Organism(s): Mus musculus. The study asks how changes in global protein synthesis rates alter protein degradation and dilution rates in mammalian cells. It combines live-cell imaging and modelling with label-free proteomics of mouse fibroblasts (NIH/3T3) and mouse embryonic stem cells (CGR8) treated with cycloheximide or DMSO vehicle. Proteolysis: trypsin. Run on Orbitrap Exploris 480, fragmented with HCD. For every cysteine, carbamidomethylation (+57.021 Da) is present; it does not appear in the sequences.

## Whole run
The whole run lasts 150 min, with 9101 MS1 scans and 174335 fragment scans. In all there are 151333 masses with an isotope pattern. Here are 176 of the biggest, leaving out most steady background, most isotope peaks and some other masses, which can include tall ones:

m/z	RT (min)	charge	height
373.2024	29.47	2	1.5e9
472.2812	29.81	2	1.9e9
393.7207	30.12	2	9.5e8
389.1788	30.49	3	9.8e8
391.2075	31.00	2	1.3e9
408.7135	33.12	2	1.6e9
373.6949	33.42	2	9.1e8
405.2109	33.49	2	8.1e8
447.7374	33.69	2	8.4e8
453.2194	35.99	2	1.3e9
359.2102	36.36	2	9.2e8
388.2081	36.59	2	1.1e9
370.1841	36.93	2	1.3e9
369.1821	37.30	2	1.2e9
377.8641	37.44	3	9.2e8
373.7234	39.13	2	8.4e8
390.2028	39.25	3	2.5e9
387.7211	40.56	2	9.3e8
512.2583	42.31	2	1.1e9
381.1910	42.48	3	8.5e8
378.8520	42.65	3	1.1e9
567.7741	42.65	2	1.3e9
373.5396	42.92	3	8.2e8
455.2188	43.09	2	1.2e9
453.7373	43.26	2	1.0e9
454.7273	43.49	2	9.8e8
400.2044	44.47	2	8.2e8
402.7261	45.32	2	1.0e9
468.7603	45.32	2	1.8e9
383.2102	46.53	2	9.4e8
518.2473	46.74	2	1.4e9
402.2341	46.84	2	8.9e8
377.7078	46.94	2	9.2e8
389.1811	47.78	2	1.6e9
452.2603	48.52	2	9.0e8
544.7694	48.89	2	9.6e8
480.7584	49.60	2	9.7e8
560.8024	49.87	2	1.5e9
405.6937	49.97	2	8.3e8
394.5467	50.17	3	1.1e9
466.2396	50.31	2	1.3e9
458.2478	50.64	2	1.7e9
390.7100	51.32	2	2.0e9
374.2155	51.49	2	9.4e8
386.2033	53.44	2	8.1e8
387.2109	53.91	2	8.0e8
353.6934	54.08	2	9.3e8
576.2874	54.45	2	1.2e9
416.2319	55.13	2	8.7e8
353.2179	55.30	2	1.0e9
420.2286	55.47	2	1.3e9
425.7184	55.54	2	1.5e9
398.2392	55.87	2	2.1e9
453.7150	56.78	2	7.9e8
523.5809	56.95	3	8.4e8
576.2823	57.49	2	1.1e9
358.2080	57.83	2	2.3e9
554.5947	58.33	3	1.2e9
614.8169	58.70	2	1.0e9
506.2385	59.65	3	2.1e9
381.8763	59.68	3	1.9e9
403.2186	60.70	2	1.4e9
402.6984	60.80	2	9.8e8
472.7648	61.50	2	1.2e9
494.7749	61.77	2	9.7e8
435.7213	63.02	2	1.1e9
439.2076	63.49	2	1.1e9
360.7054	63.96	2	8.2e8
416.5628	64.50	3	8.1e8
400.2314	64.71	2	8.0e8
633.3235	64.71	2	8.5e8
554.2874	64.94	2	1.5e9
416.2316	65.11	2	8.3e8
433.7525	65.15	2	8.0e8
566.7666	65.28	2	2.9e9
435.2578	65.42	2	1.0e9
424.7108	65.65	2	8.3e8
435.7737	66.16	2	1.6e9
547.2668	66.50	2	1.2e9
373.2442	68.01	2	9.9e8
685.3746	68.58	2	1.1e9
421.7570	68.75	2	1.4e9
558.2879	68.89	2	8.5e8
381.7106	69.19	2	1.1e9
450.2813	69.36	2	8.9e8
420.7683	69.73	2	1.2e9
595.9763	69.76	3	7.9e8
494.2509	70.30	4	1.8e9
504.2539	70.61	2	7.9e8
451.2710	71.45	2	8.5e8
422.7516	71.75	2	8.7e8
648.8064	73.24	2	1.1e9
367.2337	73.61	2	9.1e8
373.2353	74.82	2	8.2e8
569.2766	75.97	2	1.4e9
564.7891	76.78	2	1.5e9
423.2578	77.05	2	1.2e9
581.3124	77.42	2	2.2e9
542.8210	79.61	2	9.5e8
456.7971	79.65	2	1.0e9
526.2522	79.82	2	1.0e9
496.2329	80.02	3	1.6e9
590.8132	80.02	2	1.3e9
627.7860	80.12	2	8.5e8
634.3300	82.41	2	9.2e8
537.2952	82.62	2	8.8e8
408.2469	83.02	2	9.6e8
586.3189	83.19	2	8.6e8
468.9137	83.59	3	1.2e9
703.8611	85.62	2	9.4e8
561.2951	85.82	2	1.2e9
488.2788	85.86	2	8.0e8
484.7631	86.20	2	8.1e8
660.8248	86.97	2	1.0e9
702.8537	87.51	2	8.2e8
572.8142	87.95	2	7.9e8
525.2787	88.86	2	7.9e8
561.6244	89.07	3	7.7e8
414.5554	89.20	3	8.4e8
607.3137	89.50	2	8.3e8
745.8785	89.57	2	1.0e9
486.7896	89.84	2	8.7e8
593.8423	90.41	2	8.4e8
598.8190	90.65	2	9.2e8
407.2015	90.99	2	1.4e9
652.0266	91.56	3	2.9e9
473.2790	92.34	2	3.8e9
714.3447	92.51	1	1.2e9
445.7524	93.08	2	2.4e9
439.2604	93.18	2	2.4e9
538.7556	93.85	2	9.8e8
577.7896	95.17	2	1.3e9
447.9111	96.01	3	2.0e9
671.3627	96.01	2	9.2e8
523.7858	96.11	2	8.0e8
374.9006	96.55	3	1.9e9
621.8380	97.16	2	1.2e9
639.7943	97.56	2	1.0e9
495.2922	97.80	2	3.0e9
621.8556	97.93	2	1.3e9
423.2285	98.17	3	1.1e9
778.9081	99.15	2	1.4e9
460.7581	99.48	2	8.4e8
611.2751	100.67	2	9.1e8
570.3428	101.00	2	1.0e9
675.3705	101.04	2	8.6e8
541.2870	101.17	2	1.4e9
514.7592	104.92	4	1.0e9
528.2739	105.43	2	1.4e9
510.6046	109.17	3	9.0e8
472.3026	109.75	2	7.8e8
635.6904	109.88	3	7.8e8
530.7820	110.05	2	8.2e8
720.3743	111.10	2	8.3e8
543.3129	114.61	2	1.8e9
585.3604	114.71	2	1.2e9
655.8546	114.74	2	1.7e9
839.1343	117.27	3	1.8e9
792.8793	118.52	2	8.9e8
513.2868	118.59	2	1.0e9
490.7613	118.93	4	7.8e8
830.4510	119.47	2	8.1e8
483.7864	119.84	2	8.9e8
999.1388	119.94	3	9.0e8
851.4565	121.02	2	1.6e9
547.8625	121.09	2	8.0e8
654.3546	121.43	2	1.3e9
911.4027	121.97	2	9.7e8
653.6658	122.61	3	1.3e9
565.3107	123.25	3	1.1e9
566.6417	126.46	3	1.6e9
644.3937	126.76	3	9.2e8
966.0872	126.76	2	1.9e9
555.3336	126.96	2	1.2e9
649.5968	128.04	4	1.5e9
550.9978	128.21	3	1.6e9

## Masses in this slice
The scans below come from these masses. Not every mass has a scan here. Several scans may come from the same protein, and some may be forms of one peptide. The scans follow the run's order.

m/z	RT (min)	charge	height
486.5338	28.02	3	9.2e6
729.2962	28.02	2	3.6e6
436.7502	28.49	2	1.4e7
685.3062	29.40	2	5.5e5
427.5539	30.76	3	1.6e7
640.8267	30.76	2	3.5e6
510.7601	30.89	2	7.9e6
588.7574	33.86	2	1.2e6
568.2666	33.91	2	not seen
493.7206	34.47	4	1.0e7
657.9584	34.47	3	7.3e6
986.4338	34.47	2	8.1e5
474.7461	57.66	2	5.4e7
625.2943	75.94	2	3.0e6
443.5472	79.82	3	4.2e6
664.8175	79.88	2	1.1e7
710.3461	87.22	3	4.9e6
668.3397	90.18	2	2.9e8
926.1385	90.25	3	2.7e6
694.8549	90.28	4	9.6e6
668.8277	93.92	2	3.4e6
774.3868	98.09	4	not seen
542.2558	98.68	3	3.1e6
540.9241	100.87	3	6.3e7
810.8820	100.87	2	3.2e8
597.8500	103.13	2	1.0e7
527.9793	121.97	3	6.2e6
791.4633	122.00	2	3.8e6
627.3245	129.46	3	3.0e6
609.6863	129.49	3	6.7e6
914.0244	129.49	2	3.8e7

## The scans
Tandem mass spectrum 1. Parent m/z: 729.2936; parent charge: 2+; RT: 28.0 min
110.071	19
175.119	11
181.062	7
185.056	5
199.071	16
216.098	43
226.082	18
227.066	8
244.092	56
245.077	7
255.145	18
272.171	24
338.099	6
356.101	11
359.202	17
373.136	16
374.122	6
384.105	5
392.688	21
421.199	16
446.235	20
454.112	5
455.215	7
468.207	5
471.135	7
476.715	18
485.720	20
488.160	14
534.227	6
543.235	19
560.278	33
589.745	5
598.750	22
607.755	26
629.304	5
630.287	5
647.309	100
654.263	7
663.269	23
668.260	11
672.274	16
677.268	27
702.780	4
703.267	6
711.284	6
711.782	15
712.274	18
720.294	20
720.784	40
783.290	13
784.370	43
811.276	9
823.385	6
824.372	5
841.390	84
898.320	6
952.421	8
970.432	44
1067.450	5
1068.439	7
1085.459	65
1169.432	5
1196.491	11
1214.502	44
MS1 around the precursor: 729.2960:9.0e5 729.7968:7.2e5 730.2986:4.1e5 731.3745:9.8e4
Suggested sequence: NEEDEGHSNSSPR (confidence 0.99)
Source protein: Heterogeneous nuclear ribonucleoprotein D0 (Hnrnpd, Q60668)
Marked peaks: 110.071 = imm(H), 175.119 = y1, 216.098 = a2, 226.082 = b2-H2O, 227.066 = b2-NH3, 244.092 = b2, 245.077 = internal-ED, 255.145 = y2-NH3, 272.171 = y2, 359.202 = y3, 373.136 = b3, 374.122 = internal-EED, 392.688 = y7^2, 421.199 = y8^2, 446.235 = y4, 471.135 = b4-NH3, 476.715 = y9-H2O^2, 485.720 = y9^2, 488.160 = b4, 534.227 = y10-H2O^2, 543.235 = y10^2, 560.278 = y5, 598.750 = y11-H2O^2, 607.755 = y11^2, 629.304 = y6-H2O, 630.287 = y6-NH3, 647.309 = y6, 663.269 = y12-H2O^2, 672.274 = y12^2, 720.294 = precursor-H2O^2, 720.784 = precursor-NH3^2, 784.370 = y7, 823.385 = y8-H2O, 841.390 = y8, 898.320 = b8, 952.421 = y9-H2O, 970.432 = y9, 1067.450 = y10-H2O, 1068.439 = y10-NH3, 1085.459 = y10, 1196.491 = y11-H2O, 1214.502 = y11

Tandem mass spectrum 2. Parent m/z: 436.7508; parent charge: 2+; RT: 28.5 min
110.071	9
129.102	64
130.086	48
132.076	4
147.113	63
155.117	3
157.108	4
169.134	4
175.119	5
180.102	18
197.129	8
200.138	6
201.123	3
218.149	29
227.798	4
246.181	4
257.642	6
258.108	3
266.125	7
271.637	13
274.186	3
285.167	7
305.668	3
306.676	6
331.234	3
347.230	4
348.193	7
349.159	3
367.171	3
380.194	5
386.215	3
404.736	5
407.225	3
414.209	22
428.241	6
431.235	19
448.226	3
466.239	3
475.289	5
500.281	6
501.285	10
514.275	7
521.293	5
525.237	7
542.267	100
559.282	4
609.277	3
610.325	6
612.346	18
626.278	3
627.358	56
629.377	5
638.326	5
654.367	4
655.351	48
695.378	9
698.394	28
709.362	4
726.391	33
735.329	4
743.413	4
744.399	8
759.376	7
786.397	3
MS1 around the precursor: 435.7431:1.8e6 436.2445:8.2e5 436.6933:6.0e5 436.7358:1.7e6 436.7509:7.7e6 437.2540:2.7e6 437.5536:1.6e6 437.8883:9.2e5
Suggested sequence: RQEQIAK (confidence 0.99)
Source protein: Small ribosomal subunit protein eS6 (Rps6, P62754)
Marked peaks: 129.102 = y1-H2O, 130.086 = y1-NH3, 147.113 = y1, 200.138 = y2-H2O, 201.123 = y2-NH3, 218.149 = y2, 258.108 = internal-QE, 271.637 = b4^2, 285.167 = b2, 331.234 = y3, 386.215 = a3, 414.209 = b3, 428.241 = precursor-NH3^2, 514.275 = a4, 525.237 = b4-NH3, 542.267 = b4, 627.358 = a5, 638.326 = b5-NH3, 655.351 = b5, 698.394 = a6, 709.362 = b6-NH3, 726.391 = b6
Likely co-fragmented peptide: IM[Oxidation]HQTVK/2 at m/z 436.74, with 246.181 = y2, 347.230 = y3, 475.289 = y4, 612.346 = y5, 759.376 = y6

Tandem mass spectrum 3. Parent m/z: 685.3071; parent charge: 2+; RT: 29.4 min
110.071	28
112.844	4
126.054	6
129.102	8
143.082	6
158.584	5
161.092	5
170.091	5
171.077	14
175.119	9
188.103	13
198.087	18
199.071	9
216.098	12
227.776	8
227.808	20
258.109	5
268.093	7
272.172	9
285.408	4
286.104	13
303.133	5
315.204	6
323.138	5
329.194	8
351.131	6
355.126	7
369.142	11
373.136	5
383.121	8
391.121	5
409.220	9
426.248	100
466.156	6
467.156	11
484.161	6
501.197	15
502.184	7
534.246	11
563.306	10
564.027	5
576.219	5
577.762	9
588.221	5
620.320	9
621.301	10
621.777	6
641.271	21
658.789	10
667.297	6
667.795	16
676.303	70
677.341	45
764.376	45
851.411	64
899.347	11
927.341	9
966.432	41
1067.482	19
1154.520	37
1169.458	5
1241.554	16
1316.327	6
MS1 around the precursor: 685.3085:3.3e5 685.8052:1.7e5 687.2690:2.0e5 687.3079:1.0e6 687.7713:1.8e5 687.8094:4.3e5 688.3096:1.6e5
Suggested sequence: QSSTDSSGGHPGPR (confidence 0.99)
Source protein: WW domain-containing transcription regulator protein 1 (Wwtr1, Q9EPK5)
Marked peaks: 110.071 = imm(H), 175.119 = y1, 188.103 = a2, 198.087 = b2-H2O, 199.071 = b2-NH3, 216.098 = b2, 272.172 = y2, 286.104 = b3-NH3, 303.133 = b3, 329.194 = y3, 409.220 = y4-NH3, 426.248 = y4, 501.197 = b5-H2O, 502.184 = b5-NH3, 534.246 = y11^2, 563.306 = y5, 577.762 = y12^2, 588.221 = b6-H2O, 620.320 = y6, 676.303 = precursor-H2O^2, 677.341 = y7, 764.376 = y8, 851.411 = y9, 927.341 = b10-NH3, 966.432 = y10, 1067.482 = y11, 1154.520 = y12, 1241.554 = y13

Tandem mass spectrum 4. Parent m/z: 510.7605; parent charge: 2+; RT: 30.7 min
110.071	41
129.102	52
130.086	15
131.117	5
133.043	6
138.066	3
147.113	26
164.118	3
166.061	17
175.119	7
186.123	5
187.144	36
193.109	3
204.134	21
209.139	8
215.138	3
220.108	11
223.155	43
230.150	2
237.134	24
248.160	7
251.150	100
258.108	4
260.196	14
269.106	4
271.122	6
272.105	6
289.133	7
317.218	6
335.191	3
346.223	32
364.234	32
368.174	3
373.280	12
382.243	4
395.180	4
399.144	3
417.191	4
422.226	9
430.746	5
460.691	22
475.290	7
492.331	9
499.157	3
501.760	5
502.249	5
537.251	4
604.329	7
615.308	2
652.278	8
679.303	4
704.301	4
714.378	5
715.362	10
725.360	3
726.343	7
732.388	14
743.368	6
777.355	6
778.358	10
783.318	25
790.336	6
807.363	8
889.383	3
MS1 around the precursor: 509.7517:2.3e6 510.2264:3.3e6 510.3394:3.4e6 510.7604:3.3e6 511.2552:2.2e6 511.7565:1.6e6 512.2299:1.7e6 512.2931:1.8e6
Suggested sequence: CKQESALGK (confidence 0.99)
Source protein: A-kinase anchor protein 1, mitochondrial (Akap1, O08715)
Marked peaks: 129.102 = y1-H2O, 130.086 = y1-NH3, 133.043 = a1, 147.113 = y1, 186.123 = y2-H2O, 204.134 = y2, 271.122 = b2-H2O, 272.105 = b2-NH3, 289.133 = b2, 317.218 = y3, 417.191 = b3, 430.746 = y8^2, 475.290 = y5, 501.760 = precursor-H2O^2, 502.249 = precursor-NH3^2, 604.329 = y6, 704.301 = b6, 714.378 = y7-H2O, 715.362 = y7-NH3, 732.388 = y7
Likely co-fragmented peptide: VHMDDSSTK/2 at m/z 510.23, with 237.134 = b2, 248.160 = y2, 335.191 = y3, 368.174 = b3, 422.226 = y4, 537.251 = y5, 652.278 = y6, 783.318 = y7

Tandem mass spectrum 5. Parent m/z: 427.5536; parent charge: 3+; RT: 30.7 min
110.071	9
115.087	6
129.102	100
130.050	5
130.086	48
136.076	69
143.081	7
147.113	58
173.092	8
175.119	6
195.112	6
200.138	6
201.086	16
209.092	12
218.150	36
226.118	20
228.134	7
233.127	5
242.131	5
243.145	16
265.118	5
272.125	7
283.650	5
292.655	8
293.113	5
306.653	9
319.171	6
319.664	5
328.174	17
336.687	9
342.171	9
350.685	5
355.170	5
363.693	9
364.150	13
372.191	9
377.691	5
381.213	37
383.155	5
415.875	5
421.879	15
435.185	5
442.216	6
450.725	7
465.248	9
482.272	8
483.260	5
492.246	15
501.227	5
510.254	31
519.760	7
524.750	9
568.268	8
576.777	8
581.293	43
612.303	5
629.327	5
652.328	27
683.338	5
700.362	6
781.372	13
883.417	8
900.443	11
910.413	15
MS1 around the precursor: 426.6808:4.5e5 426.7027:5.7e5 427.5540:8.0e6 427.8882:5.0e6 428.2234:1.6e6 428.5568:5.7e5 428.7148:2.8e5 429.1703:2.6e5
Suggested sequence: KNKEEAAEYAK (confidence 0.99)
Source protein: Small ribosomal subunit protein eS6 (Rps6, P62754)
Marked peaks: 115.087 = internal-AA-CO, 129.102 = y1-H2O, 130.086 = y1-NH3, 136.076 = imm(Y), 143.081 = internal-AA, 147.113 = y1, 173.092 = internal-EA-CO, 200.138 = y2-H2O, 201.086 = internal-EA, 218.150 = y2, 226.118 = b2-NH3, 242.131 = b4-NH3^2, 243.145 = b2, 265.118 = internal-EY-CO, 272.125 = internal-EAA, 293.113 = internal-EY, 306.653 = b5-NH3^2, 342.171 = b6-NH3^2, 350.685 = b6^2, 364.150 = internal-AEY, 377.691 = b7-NH3^2, 381.213 = y3, 421.879 = precursor-NH3^3, 435.185 = internal-AAEY, 442.216 = b8-NH3^2, 450.725 = b8^2, 482.272 = b4-H2O, 483.260 = b4-NH3, 492.246 = y4-H2O, 501.227 = internal-NKEE, 510.254 = y4, 519.760 = y9^2, 568.268 = y10-NH3^2, 576.777 = y10^2, 581.293 = y5, 612.303 = b5-NH3, 629.327 = b5, 652.328 = y6, 683.338 = b6-NH3, 700.362 = b6, 781.372 = y7, 883.417 = b8-NH3, 900.443 = b8, 910.413 = y8

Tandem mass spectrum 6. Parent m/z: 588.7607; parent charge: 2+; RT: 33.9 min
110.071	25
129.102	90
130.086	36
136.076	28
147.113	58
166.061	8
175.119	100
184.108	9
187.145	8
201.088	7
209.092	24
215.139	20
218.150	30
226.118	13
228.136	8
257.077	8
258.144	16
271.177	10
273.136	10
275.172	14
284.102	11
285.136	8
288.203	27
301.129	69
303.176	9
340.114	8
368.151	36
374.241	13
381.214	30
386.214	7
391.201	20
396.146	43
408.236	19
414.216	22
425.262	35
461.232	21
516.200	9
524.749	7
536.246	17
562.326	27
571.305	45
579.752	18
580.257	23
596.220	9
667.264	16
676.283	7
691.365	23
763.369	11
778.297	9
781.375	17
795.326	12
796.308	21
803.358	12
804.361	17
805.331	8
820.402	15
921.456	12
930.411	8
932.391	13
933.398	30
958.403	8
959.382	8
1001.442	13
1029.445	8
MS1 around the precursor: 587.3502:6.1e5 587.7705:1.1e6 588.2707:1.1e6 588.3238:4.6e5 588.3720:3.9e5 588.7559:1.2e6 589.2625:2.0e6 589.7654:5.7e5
Compared with scan 5, the neutral mass is about 104.13 Da lighter. Recurring here: that scan's y1, y2, y3 and y7. Moved by the same mass: that scan's b6 to 596.220 (b5 here), b8 to 796.308 (b7 here).
Suggested sequence: NKEEAAEYAK and an aluminium ion in place of three protons (+23.958 Da), position not fixed by the fragments (confidence 0.90)
Source protein: Small ribosomal subunit protein eS6 (Rps6, P62754)
Marked peaks: 129.102 = y1-H2O, 130.086 = y1-NH3, 136.076 = imm(Y), 147.113 = y1, 218.150 = y2, 226.118 = b2-NH3, 368.151 = a3, 381.214 = y3, 396.146 = b3, 579.752 = precursor-H2O^2, 580.257 = precursor-NH3^2, 596.220 = b5, 667.264 = b6, 763.369 = y7-H2O, 778.297 = b7-H2O, 781.375 = y7, 796.308 = b7, 959.382 = b8

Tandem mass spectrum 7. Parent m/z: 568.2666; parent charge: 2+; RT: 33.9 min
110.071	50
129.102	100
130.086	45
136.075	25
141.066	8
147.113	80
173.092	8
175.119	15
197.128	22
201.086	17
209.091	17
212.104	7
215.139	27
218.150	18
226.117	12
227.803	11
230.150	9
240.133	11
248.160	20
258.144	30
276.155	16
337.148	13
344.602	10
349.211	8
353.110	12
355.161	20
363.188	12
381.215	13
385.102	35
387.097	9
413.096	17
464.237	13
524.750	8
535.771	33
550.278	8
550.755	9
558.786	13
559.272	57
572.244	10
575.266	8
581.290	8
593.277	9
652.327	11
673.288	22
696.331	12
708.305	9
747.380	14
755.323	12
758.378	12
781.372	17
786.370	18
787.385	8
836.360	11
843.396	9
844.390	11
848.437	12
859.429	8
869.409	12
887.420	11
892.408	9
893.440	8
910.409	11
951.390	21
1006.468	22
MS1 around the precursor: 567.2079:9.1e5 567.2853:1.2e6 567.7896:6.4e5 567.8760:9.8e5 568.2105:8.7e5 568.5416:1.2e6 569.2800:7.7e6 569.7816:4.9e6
Against scan 6, this peptide measures about 40.99 Da lighter. The peaks in common include that scan's y1, y2, y3 and y7. Moved by the same mass: scan 6's b3 to 355.161, b7 to 755.323.
Suggested sequence: N[Ammonia-loss]KEEAAEYAK (confidence 0.75); alternatively something else (confidence 0.25)
Source protein: Small ribosomal subunit protein eS6 (Rps6, P62754), if the peptide is right
Marked peaks: 129.102 = y1-H2O, 130.086 = y1-NH3, 136.075 = imm(Y), 147.113 = y1, 209.091 = b2-NH3, 218.150 = y2, 226.117 = b2, 337.148 = b3-H2O, 355.161 = b3, 381.215 = y3, 559.272 = precursor-H2O^2, 581.290 = y5, 652.327 = y6, 755.323 = b7, 781.372 = y7, 892.408 = y8-H2O, 910.409 = y8

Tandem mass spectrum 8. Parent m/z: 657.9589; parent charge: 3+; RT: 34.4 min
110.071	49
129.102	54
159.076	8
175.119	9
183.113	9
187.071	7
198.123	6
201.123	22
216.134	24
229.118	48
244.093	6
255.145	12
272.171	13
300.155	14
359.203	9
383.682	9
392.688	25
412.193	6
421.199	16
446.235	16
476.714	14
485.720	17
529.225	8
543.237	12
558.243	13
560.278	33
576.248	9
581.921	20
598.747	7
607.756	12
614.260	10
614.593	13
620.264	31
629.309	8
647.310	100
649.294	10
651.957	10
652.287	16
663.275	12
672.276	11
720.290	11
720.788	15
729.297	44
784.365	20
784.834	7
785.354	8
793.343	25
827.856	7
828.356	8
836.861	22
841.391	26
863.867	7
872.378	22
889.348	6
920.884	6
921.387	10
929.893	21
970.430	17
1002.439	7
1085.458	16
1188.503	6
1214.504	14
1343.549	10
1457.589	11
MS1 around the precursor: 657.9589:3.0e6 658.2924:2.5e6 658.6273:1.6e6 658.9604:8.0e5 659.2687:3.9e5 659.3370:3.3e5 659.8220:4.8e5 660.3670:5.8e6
Against scan 1, the neutral mass is about 514.28 Da heavier. Recurring here: that scan's y8^2, y9, y9^2, y10, y10^2, y11, y11^2 and y12^2. Shifted by that mass: scan 1's b4 to 1002.439 (b9 here).
Suggested sequence: IDASKNEEDEGHSNSSPR (confidence 0.99)
Source protein: Heterogeneous nuclear ribonucleoprotein D0 (Hnrnpd, Q60668)
Marked peaks: 110.071 = imm(H), 159.076 = internal-AS, 175.119 = y1, 187.071 = internal-DA, 198.123 = internal-SK-H2O, 201.123 = a2, 216.134 = internal-SK, 229.118 = b2, 244.093 = internal-NE, 255.145 = y2-NH3, 272.171 = y2, 300.155 = b3, 359.203 = y3, 383.682 = y7-H2O^2, 392.688 = y7^2, 412.193 = y8-H2O^2, 421.199 = y8^2, 446.235 = y4, 476.714 = y9-H2O^2, 485.720 = y9^2, 543.237 = y10^2, 558.243 = y15^3, 560.278 = y5, 581.921 = y16^3, 598.747 = y11-H2O^2, 607.756 = y11^2, 620.264 = y17^3, 647.310 = y6, 651.957 = precursor-H2O^3, 652.287 = precursor-NH3^3, 672.276 = y12^2, 720.290 = y13-H2O^2, 720.788 = y13-NH3^2, 729.297 = y13^2, 784.365 = y7, 784.834 = y14-NH3^2, 793.343 = y14^2, 827.856 = y15-H2O^2, 828.356 = y15-H2O^2 isotope, 836.861 = y15^2, 841.391 = y8, 863.867 = y16-NH3^2, 872.378 = y16^2, 920.884 = y17-H2O^2, 921.387 = y17-NH3^2, 929.893 = y17^2, 970.430 = y9, 1002.439 = b9, 1085.458 = y10, 1188.503 = b11, 1214.504 = y11, 1343.549 = y12, 1457.589 = y13

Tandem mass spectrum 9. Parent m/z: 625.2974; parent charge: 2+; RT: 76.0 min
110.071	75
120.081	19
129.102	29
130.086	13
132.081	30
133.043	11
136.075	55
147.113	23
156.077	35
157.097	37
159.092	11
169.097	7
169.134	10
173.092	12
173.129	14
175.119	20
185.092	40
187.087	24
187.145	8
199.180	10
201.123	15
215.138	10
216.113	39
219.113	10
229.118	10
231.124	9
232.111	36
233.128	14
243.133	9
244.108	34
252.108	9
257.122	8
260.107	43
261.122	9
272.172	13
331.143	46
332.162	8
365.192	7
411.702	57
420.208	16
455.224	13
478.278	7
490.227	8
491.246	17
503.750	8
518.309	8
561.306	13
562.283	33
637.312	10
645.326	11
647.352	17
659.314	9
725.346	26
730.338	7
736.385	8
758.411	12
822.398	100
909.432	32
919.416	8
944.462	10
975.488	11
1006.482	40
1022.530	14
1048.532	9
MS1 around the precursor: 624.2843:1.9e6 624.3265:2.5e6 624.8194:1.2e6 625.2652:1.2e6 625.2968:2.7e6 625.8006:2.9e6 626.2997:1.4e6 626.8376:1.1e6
Suggested sequence: GWPSPYAASGEK (confidence 0.99)
Source protein: A-kinase anchor protein 1, mitochondrial (Akap1, O08715)
Marked peaks: 129.102 = y1-H2O, 130.086 = y1-NH3, 136.075 = imm(Y), 147.113 = y1, 159.092 = imm(W), 216.113 = a2, 244.108 = b2, 332.162 = internal-PYA, 411.702 = y8^2, 420.208 = y4, 490.227 = internal-PYAAS, 491.246 = y5, 503.750 = y10^2, 562.283 = y6, 725.346 = y7, 822.398 = y8, 909.432 = y9, 1006.482 = y10

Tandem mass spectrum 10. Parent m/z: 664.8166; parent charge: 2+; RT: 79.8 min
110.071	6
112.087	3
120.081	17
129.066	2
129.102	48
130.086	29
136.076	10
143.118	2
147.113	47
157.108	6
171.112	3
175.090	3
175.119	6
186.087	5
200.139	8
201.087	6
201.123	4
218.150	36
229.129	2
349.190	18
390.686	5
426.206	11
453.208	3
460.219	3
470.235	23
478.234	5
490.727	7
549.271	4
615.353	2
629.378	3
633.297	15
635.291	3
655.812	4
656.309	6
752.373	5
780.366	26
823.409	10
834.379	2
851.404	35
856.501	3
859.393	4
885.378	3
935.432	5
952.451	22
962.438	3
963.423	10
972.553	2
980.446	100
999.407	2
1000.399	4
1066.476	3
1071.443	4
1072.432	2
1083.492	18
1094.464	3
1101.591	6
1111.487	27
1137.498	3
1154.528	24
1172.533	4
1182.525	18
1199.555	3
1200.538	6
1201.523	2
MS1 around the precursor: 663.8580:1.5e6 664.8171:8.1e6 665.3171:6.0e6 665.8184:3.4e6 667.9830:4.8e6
Suggested sequence: RPTDYFAEMAK (confidence 0.99)
Source protein: Probable rRNA-processing protein EBP2 (Ebna1bp2, Q9D903)
Marked peaks: 112.087 = imm(R-NH3), 120.081 = imm(F), 129.102 = y1-H2O, 130.086 = y1-NH3, 136.076 = imm(Y), 147.113 = y1, 200.139 = y2-H2O, 201.087 = internal-AE, 201.123 = y2-NH3, 218.150 = y2, 349.190 = y3, 390.686 = b6^2, 426.206 = b7^2, 453.208 = b4-NH3, 460.219 = y4-H2O, 470.235 = b4, 478.234 = y4, 490.727 = b8^2, 549.271 = y5, 633.297 = b5, 655.812 = precursor-H2O^2, 656.309 = precursor-NH3^2, 752.373 = a6, 780.366 = b6, 823.409 = a7, 834.379 = b7-NH3, 851.404 = b7, 859.393 = y7, 952.451 = a8, 962.438 = b8-H2O, 963.423 = b8-NH3, 980.446 = b8, 1083.492 = a9, 1094.464 = b9-NH3, 1111.487 = b9, 1154.528 = y10-H2O, 1172.533 = y10, 1182.525 = b10

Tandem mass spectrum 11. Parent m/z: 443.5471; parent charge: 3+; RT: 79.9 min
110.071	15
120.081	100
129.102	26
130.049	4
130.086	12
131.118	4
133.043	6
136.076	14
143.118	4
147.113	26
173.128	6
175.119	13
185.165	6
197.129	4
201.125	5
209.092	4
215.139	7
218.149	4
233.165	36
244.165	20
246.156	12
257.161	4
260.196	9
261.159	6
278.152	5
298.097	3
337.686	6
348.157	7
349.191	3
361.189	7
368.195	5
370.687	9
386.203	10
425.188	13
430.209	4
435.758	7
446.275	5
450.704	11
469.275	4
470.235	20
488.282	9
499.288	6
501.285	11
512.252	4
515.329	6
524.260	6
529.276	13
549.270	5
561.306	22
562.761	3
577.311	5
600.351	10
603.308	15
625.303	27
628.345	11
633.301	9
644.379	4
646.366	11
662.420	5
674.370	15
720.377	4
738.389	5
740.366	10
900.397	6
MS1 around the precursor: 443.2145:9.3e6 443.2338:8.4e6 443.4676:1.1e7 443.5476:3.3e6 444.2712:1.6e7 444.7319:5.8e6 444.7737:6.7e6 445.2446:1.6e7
The same neutral mass as scan 10, in a different charge state and at about the same time. Shared peaks include that scan's b4, b5, y1, y2, y3 and y5.
Suggested sequence: RPTDYFAEMAK (confidence 0.99)
Source protein: Probable rRNA-processing protein EBP2 (Ebna1bp2, Q9D903)
Marked peaks: 120.081 = imm(F), 129.102 = y1-H2O, 130.086 = y1-NH3, 136.076 = imm(Y), 147.113 = y1, 201.125 = y2-NH3, 218.149 = y2, 348.157 = internal-FAE, 349.191 = y3, 430.209 = y7^2, 470.235 = b4, 549.270 = y5, 633.301 = b5
Likely co-fragmented peptide: KQELEEICHDLEAR/4 at m/z 443.22, with 175.119 = y1, 246.156 = y2, 257.161 = b2, 386.203 = b3, 488.282 = y4, 499.288 = b4, 603.308 = y5, 740.366 = y6, 900.397 = y7

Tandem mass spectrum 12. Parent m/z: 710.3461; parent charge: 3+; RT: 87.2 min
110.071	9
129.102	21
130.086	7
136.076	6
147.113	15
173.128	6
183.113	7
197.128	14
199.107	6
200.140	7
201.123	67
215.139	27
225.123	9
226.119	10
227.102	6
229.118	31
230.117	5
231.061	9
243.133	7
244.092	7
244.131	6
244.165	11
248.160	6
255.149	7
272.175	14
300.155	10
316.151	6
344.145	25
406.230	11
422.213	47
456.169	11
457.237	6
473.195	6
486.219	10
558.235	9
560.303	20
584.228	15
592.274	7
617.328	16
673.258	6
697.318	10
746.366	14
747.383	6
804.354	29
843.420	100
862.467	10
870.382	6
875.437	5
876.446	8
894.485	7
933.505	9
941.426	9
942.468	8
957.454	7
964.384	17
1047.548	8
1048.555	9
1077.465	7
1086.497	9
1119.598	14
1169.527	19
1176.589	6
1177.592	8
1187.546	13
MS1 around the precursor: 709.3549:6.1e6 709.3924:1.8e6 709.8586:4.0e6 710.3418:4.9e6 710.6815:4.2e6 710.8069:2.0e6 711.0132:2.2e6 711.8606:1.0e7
Suggested sequence: DLAGELDKDETVPENDQIK (confidence 0.99)
Source protein: A-kinase anchor protein 1, mitochondrial (Akap1, O08715)
Marked peaks: 129.102 = y1-H2O, 130.086 = y1-NH3, 147.113 = y1, 197.128 = internal-VP, 199.107 = internal-PE-CO, 201.123 = a2, 215.139 = internal-EL-CO, 225.123 = internal-EL-H2O, 227.102 = internal-PE, 229.118 = b2, 243.133 = internal-EL, 244.092 = internal-EN, 244.131 = internal-DK, 300.155 = b3, 422.213 = y7^2, 456.169 = internal-PEND, 486.219 = b5, 584.228 = internal-PENDQ, 617.328 = y5, 697.318 = internal-PENDQI, 746.366 = y6, 843.420 = y7, 957.454 = b9, 1086.497 = b10, 1169.527 = b11-H2O, 1187.546 = b11
Likely co-fragmented peptide: DDILCPDCGKDI/2 at m/z 710.81, with 231.061 = b2, 344.145 = b3, 592.274 = y5, 804.354 = y7, 964.384 = y8, 1077.465 = y9

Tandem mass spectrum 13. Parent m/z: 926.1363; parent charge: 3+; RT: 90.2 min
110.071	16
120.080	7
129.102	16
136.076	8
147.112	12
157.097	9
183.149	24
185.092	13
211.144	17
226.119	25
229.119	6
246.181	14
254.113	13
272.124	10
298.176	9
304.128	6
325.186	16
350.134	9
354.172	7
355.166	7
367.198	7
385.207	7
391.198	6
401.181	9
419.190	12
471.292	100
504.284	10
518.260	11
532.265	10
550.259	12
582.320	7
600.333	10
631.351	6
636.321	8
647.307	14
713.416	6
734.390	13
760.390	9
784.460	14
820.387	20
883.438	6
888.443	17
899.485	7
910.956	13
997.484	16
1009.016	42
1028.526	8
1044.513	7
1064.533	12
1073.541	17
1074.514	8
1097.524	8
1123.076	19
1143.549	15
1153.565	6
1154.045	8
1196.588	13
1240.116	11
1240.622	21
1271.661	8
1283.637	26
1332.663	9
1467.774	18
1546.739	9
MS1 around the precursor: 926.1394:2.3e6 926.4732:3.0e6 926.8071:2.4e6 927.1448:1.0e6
Suggested sequence: LPSSFVEPVHSEPVKDEDALEPQVK (confidence 0.99)
Source protein: A-kinase anchor protein 1, mitochondrial (Akap1, O08715)
Marked peaks: 110.071 = imm(H), 120.080 = imm(F), 129.102 = y1-H2O, 147.112 = y1, 157.097 = internal-PS-CO, 183.149 = a2, 185.092 = internal-PS, 211.144 = b2, 226.119 = internal-PQ, 229.119 = internal-VE, 246.181 = y2, 254.113 = internal-PSS-H2O, 272.124 = internal-PSS, 298.176 = b3, 325.186 = internal-PQV, 367.198 = b4-H2O, 385.207 = b4, 419.190 = internal-PSSF, 471.292 = y4, 518.260 = internal-PSSFV, 550.259 = internal-PVHSE, 582.320 = y5-H2O, 600.333 = y5, 631.351 = b6, 636.321 = y11^2, 647.307 = internal-PSSFVE, 713.416 = y6, 734.390 = y13^2, 760.390 = b7, 784.460 = y7, 888.443 = y24^3, 899.485 = y8, 910.956 = y16^2, 1009.016 = y18^2, 1028.526 = y9, 1064.533 = y19-H2O^2, 1073.541 = y19^2, 1123.076 = y20^2, 1143.549 = y10, 1153.565 = b21^2, 1196.588 = y21^2, 1240.116 = y22^2, 1240.622 = y22^2 isotope, 1271.661 = y11, 1283.637 = y23^2, 1467.774 = y13

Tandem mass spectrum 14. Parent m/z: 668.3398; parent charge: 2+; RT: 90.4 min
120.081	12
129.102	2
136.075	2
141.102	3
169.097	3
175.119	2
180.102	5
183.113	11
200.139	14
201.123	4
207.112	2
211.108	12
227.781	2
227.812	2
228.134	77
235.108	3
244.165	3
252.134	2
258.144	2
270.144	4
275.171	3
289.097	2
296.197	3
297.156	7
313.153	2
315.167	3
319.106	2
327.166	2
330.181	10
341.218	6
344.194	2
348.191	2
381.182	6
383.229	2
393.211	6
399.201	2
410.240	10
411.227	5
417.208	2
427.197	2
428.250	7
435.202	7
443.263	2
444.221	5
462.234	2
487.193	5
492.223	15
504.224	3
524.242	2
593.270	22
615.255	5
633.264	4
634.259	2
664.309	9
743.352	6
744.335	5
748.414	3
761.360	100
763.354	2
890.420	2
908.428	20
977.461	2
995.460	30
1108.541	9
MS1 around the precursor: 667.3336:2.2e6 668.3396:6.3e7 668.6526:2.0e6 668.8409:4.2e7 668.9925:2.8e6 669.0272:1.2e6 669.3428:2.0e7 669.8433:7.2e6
Suggested sequence: LNISFPATGCQK (confidence 0.99)
Source protein: Small ribosomal subunit protein eS6 (Rps6, P62754)
Marked peaks: 120.081 = imm(F), 129.102 = y1-H2O, 141.102 = internal-PA-CO, 169.097 = internal-PA, 183.113 = internal-IS-H2O, 200.139 = a2, 201.123 = internal-IS, 207.112 = internal-SF-CO, 211.108 = b2-NH3, 228.134 = b2, 235.108 = internal-SF, 252.134 = internal-PAT-H2O, 258.144 = y2-NH3, 270.144 = internal-PAT, 275.171 = y2, 289.097 = internal-CQ, 297.156 = internal-NIS-H2O, 315.167 = internal-NIS, 319.106 = internal-TGC, 327.166 = internal-PATG, 330.181 = internal-ISF-H2O, 341.218 = b3, 348.191 = internal-ISF, 381.182 = y7^2, 410.240 = b4-H2O, 411.227 = b4-NH3, 428.250 = b4, 435.202 = y3, 462.234 = internal-NISF, 487.193 = internal-PATGC, 492.223 = y4, 593.270 = y5, 615.255 = internal-PATGCQ, 664.309 = y6, 743.352 = y7-H2O, 744.335 = y7-NH3, 761.360 = y7, 890.420 = y8-H2O, 908.428 = y8, 995.460 = y9, 1108.541 = y10

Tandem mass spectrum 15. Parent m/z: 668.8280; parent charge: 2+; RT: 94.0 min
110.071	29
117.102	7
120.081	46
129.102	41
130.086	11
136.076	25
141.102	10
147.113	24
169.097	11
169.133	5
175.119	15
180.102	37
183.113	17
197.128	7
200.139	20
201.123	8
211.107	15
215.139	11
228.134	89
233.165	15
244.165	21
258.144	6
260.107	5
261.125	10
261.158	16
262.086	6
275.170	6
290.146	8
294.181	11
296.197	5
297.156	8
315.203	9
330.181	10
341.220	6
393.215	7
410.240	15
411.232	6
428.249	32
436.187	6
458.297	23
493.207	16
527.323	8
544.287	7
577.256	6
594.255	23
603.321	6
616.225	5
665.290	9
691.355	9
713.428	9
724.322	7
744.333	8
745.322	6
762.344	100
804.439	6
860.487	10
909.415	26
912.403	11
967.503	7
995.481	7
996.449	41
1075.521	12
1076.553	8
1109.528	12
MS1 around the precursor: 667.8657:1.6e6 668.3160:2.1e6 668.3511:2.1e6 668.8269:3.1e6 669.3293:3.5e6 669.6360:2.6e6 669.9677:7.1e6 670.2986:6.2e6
Relative to scan 14, the neutral mass is about 0.98 Da heavier. The peaks in common include that scan's b2, b3 and b4. Shifted by that mass: that scan's y3 to 436.187, y4 to 493.207, y5 to 594.255, y6 to 665.290, y7 to 762.344.
Suggested sequence: LNISFPATGCQ[Deamidated]K (confidence 0.98)
Source protein: Small ribosomal subunit protein eS6 (Rps6, P62754)
Marked peaks: 120.081 = imm(F), 129.102 = y1-H2O, 130.086 = y1-NH3, 141.102 = internal-PA-CO, 147.113 = y1, 169.097 = internal-PA, 183.113 = internal-IS-H2O, 200.139 = a2, 201.123 = internal-IS, 211.107 = b2-NH3, 228.134 = b2, 258.144 = y2-H2O, 341.220 = b3, 410.240 = b4-H2O, 428.249 = b4, 436.187 = y3, 493.207 = y4, 594.255 = y5, 665.290 = y6, 744.333 = y7-H2O, 745.322 = y7-NH3, 762.344 = y7, 909.415 = y8, 996.449 = y9, 1109.528 = y10

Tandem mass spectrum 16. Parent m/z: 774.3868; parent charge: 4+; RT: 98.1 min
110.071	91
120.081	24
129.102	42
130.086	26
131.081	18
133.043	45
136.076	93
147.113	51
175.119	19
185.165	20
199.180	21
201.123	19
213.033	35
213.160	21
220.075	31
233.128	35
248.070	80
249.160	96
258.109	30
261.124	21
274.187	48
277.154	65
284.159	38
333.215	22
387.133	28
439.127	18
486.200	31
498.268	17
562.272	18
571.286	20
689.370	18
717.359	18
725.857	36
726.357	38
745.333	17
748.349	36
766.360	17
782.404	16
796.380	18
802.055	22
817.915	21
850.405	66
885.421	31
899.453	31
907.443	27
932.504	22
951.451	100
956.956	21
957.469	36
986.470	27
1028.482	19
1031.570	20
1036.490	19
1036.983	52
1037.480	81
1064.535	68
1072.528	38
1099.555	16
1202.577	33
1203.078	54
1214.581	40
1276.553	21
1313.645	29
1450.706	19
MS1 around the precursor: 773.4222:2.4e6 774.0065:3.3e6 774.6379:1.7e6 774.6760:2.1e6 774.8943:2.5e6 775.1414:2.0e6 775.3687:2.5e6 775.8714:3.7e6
Suggested sequence: IYISTLPYTQNIQICHIEGSQHHVDK (confidence 0.90)
Source protein: A-kinase anchor protein 1, mitochondrial (Akap1, O08715)
Marked peaks: 110.071 = imm(H), 129.102 = y1-H2O, 130.086 = y1-NH3, 133.043 = imm(C(cam)), 136.076 = imm(Y), 147.113 = y1, 249.160 = a2, 277.154 = b2, 498.268 = y4, 717.359 = internal-PYTQNI, 802.055 = y20^3, 850.405 = y7, 907.443 = y8, 1036.490 = y9, 1072.528 = y18^2, 1202.577 = y20^2, 1203.078 = y20^2 isotope
Likely co-fragmented peptide: SCCDYALHVDITHWNDSVK/3 at m/z 774.01, with 248.070 = b2, 333.215 = y3, 885.421 = y7, 986.470 = y8, 1099.555 = y9, 1214.581 = y10, 1313.645 = y11, 1450.706 = y12

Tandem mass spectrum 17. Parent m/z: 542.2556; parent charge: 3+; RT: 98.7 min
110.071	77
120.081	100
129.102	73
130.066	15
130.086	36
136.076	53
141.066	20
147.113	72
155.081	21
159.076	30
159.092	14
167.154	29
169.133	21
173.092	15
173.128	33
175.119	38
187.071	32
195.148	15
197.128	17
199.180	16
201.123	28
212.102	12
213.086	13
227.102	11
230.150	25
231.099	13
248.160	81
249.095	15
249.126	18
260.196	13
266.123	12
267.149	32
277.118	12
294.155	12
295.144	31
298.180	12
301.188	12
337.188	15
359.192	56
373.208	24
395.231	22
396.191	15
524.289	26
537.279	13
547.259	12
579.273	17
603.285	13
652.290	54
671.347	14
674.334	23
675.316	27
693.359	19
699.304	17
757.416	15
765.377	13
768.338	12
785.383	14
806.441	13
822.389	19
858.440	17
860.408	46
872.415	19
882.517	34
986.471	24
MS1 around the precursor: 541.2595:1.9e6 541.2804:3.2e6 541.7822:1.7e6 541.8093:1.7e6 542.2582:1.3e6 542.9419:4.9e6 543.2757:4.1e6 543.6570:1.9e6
Suggested sequence: MATEVAADALGEEW[Trp->Kynurenin]K (confidence 0.40); alternatively something else (confidence 0.60)
Source protein: Small ribosomal subunit protein eS6 (Rps6, P62754), if the peptide is right
Marked peaks: 129.102 = y1-H2O, 130.086 = y1-NH3, 147.113 = y1, 159.092 = imm(W), 337.188 = y2, 547.259 = y10^2, 603.285 = b6, 652.290 = y5, 765.377 = y6

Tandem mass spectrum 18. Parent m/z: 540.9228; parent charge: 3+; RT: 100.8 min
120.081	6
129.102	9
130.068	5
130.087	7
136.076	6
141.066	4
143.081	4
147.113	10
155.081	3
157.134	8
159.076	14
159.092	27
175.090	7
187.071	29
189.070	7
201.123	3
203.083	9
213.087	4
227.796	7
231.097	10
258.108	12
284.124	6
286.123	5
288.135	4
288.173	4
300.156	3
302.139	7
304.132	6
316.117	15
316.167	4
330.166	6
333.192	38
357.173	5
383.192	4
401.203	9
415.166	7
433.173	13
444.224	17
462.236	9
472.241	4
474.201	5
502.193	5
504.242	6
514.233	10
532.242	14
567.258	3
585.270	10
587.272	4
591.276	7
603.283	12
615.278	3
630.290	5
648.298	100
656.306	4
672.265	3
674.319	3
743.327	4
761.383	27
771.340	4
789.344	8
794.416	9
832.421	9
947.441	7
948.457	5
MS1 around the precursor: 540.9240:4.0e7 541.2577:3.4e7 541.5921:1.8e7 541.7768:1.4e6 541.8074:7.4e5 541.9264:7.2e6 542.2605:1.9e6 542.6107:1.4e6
Suggested sequence: MATEVAADALGEEWK (confidence 0.99)
Source protein: Small ribosomal subunit protein eS6 (Rps6, P62754)
Marked peaks: 129.102 = y1-H2O, 130.087 = y1-NH3, 143.081 = internal-AA, 147.113 = y1, 159.076 = internal-AD-CO, 159.092 = imm(W), 175.090 = a2, 187.071 = internal-AD, 203.083 = b2, 213.087 = internal-TE-H2O, 231.097 = internal-TE, 258.108 = internal-AAD, 286.123 = b3-H2O, 300.156 = internal-EVA, 304.132 = b3, 316.167 = y2-NH3, 330.166 = internal-TEV, 333.192 = y2, 357.173 = internal-VAAD, 401.203 = internal-ATEV, 415.166 = b4-H2O, 433.173 = b4, 444.224 = y3-H2O, 462.236 = y3, 502.193 = internal-GEEW, 514.233 = b5-H2O, 532.242 = b5, 585.270 = b6-H2O, 591.276 = y4, 603.283 = b6, 630.290 = y5-H2O, 648.298 = y5, 656.306 = b7-H2O, 674.319 = b7, 761.383 = y6, 771.340 = b8-H2O, 789.344 = b8, 832.421 = y7, 947.441 = y8

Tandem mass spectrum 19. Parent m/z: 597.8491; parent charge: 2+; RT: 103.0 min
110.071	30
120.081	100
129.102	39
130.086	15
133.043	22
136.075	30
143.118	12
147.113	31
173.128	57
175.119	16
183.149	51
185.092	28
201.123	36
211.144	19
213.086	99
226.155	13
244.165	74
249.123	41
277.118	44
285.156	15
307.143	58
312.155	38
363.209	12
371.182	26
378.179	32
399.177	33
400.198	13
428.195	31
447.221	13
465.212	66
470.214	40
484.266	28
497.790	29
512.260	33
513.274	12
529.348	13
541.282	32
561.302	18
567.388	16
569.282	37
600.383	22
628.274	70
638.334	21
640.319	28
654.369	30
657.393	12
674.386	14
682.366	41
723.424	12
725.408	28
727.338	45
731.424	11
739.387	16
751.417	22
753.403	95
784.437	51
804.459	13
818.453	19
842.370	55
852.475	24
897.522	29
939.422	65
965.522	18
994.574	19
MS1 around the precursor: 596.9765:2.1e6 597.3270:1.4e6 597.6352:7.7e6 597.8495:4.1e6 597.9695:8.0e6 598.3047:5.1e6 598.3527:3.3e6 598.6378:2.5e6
Suggested sequence: SIPLGCPLLPK (confidence 0.99)
Source protein: A-kinase anchor protein 1, mitochondrial (Akap1, O08715)
Marked peaks: 129.102 = y1-H2O, 130.086 = y1-NH3, 133.043 = imm(C(cam)), 147.113 = y1, 173.128 = a2, 201.123 = b2, 226.155 = y2-H2O, 244.165 = y2, 497.790 = y9^2, 567.388 = y5, 784.437 = y7, 897.522 = y8, 994.574 = y9
Likely co-fragmented peptide: GFGHIGIAVPDVYSACK/3 at m/z 597.63, with 307.143 = y2, 378.179 = y3, 399.177 = b4, 465.212 = y4, 512.260 = b5, 569.282 = b6, 628.274 = y5, 682.366 = b7, 727.338 = y6, 753.403 = b8, 842.370 = y7, 852.475 = b9, 939.422 = y8

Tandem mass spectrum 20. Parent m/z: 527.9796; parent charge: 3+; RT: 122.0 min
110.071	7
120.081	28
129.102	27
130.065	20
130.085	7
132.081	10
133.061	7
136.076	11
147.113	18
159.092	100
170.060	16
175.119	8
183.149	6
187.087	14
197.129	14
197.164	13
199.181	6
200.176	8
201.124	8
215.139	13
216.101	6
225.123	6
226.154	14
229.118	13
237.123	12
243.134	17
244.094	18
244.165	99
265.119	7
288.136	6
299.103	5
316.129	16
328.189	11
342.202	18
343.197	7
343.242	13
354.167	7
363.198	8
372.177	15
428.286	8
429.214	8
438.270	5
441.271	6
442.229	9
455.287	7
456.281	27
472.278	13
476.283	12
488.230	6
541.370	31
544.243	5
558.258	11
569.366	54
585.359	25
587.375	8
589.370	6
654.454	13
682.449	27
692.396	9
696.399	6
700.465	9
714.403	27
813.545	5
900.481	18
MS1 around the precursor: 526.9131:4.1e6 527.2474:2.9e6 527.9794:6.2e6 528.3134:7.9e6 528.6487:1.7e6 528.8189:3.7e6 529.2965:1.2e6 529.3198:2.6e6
Suggested sequence: KVDLIIWEIEVPK (confidence 0.99)
Source protein: A-kinase anchor protein 1, mitochondrial (Akap1, O08715)
Marked peaks: 129.102 = y1-H2O, 130.085 = y1-NH3, 147.113 = y1, 159.092 = imm(W), 197.129 = internal-VP, 200.176 = a2, 201.124 = internal-DL-CO, 215.139 = internal-EI-CO, 225.123 = internal-EI-H2O, 226.154 = y2-H2O, 229.118 = internal-DL, 243.134 = internal-EI, 244.165 = y2, 288.136 = internal-WE-CO, 316.129 = internal-WE, 328.189 = internal-VDL, 342.202 = internal-DLI, 343.197 = b3, 354.167 = internal-EIE-H2O, 372.177 = internal-EIE, 428.286 = a4, 429.214 = internal-IWE, 438.270 = b4-H2O, 441.271 = internal-VDLI, 442.229 = y7-NH3^2, 455.287 = internal-DLII, 456.281 = b4, 472.278 = y4, 541.370 = a5, 558.258 = internal-WEIE, 569.366 = b5, 585.359 = y5, 654.454 = a6, 682.449 = b6, 714.403 = y6, 900.481 = y7

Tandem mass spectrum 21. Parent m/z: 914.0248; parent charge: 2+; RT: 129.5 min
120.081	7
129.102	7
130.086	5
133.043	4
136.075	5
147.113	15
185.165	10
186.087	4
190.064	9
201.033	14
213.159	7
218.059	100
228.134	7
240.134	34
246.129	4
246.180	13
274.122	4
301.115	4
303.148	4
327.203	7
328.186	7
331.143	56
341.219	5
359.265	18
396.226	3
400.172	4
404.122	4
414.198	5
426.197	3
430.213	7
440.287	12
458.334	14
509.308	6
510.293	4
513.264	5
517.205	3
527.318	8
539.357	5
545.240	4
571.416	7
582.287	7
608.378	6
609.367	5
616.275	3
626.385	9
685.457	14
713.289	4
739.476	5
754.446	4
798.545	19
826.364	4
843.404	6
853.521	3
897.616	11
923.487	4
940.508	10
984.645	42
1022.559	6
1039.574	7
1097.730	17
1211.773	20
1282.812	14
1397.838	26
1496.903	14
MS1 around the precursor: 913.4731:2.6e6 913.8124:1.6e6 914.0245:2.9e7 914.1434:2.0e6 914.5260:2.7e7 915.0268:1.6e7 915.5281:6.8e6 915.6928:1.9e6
Suggested sequence: GCIVDANLSVLNLVIVK (confidence 0.99)
Source protein: Small ribosomal subunit protein eS6 (Rps6, P62754)
Marked peaks: 129.102 = y1-H2O, 130.086 = y1-NH3, 133.043 = imm(C(cam)), 147.113 = y1, 185.165 = internal-IV-CO, 186.087 = internal-AN, 190.064 = a2, 213.159 = internal-IV, 218.059 = b2, 228.134 = internal-NL, 246.129 = internal-CI-CO, 246.180 = y2, 274.122 = internal-CI, 301.115 = internal-DAN, 303.148 = a3, 327.203 = internal-VLN, 328.186 = internal-IVD, 331.143 = b3, 341.219 = internal-LNL, 359.265 = y3, 414.198 = internal-DANL, 430.213 = b4, 440.287 = internal-VLNL, 458.334 = y4, 545.240 = b5, 571.416 = y5, 616.275 = b6, 685.457 = y6, 713.289 = b7-NH3, 798.545 = y7, 843.404 = b8, 897.616 = y8, 984.645 = y9, 1097.730 = y10, 1211.773 = y11, 1282.812 = y12, 1397.838 = y13, 1496.903 = y14

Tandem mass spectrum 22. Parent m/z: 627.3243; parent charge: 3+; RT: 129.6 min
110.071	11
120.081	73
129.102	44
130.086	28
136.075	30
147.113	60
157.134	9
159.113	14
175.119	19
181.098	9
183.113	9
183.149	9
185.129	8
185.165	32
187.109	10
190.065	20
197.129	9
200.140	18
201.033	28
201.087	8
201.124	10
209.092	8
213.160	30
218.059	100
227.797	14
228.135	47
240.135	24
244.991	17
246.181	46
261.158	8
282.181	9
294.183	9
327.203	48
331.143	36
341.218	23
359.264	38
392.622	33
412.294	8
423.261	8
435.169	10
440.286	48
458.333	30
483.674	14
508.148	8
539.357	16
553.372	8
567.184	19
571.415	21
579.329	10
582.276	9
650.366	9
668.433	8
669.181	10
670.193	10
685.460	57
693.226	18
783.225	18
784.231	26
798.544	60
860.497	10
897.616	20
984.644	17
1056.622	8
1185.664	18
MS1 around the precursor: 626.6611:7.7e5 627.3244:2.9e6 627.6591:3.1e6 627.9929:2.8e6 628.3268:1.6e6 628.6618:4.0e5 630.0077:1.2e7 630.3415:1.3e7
Relative to scan 21, the neutral mass is about 52.92 Da heavier. Shared peaks include that scan's y2, y3, y4, y5, y6, y7, y8 and y9. Moved by the same mass: scan 21's b6 to 669.181.
Suggested sequence: GCIVDANLSVLNLVIVK with an iron(III) ion in place of three protons (+52.911 Da) (unlocalised) (confidence 0.90)
Source protein: Small ribosomal subunit protein eS6 (Rps6, P62754)
Marked peaks: 129.102 = y1-H2O, 130.086 = y1-NH3, 147.113 = y1, 190.065 = a2, 218.059 = b2, 246.181 = y2, 327.203 = internal-VLN, 331.143 = b3, 341.218 = internal-LNL, 359.264 = y3, 440.286 = internal-VLNL, 458.333 = y4, 571.415 = y5, 668.433 = y6-NH3, 669.181 = b6, 685.460 = y6, 783.225 = b7, 798.544 = y7, 897.616 = y8, 984.644 = y9

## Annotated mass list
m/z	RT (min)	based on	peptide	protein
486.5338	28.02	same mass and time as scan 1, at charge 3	NEEDEGHSNSSPR	Hnrnpd
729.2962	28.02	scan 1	NEEDEGHSNSSPR	Hnrnpd
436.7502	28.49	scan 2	RQEQIAK	Rps6
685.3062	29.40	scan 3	QSSTDSSGGHPGPR	Wwtr1
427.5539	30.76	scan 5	KNKEEAAEYAK	Rps6
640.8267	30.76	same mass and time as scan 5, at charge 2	KNKEEAAEYAK	Rps6
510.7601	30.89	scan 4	CKQESALGK	Akap1
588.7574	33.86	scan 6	NKEEAAEYAK with an aluminium ion in place of three protons (+23.958 Da) (unlocalised)	Rps6
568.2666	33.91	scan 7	N[Ammonia-loss]KEEAAEYAK (uncertain)	Rps6, if the peptide is right
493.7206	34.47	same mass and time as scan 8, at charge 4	IDASKNEEDEGHSNSSPR	Hnrnpd
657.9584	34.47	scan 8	IDASKNEEDEGHSNSSPR	Hnrnpd
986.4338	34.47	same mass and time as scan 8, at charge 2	IDASKNEEDEGHSNSSPR	Hnrnpd
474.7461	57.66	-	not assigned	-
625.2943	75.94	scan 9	GWPSPYAASGEK	Akap1
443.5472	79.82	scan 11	RPTDYFAEMAK	Ebna1bp2
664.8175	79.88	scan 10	RPTDYFAEMAK	Ebna1bp2
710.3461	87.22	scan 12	DLAGELDKDETVPENDQIK	Akap1
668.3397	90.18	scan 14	LNISFPATGCQK	Rps6
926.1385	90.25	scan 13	LPSSFVEPVHSEPVKDEDALEPQVK	Akap1
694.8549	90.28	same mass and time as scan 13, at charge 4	LPSSFVEPVHSEPVKDEDALEPQVK	Akap1
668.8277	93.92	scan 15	LNISFPATGCQ[Deamidated]K	Rps6
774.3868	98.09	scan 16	IYISTLPYTQNIQICHIEGSQHHVDK	Akap1
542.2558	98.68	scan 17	MATEVAADALGEEW[Trp->Kynurenin]K (only a guess)	Rps6, if the peptide is right
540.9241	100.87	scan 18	MATEVAADALGEEWK	Rps6
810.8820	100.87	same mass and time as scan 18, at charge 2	MATEVAADALGEEWK	Rps6
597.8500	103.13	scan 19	SIPLGCPLLPK	Akap1
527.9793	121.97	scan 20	KVDLIIWEIEVPK	Akap1
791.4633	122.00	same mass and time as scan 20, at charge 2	KVDLIIWEIEVPK	Akap1
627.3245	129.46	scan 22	GCIVDANLSVLNLVIVK and an iron(III) ion in place of three protons (+52.911 Da), position not fixed by the fragments	Rps6
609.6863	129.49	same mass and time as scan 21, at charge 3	GCIVDANLSVLNLVIVK	Rps6
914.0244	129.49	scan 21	GCIVDANLSVLNLVIVK	Rps6

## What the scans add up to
- Scans 1 and 8: 2 peptides of Heterogeneous nuclear ribonucleoprotein D0 (Hnrnpd, Q60668). These scans cover residues 68-85 of its 355 residues.
- Scans 2, 5, 6, 14, 15, 18, 21 and 22: 6 peptides of Small ribosomal subunit protein eS6 (Rps6, P62754). These scans cover residues 3-14, 32-46, 99-115, 201-211 and 224-230 of its 249 residues. Scans 7 and 17 may belong here too.
- Scans 4, 9, 12, 13, 16, 19 and 20: 7 peptides of A-kinase anchor protein 1, mitochondrial (Akap1, O08715). These scans cover residues 138-148, 160-168, 173-184, 256-280, 289-307, 558-570 and 595-620 of its 857 residues.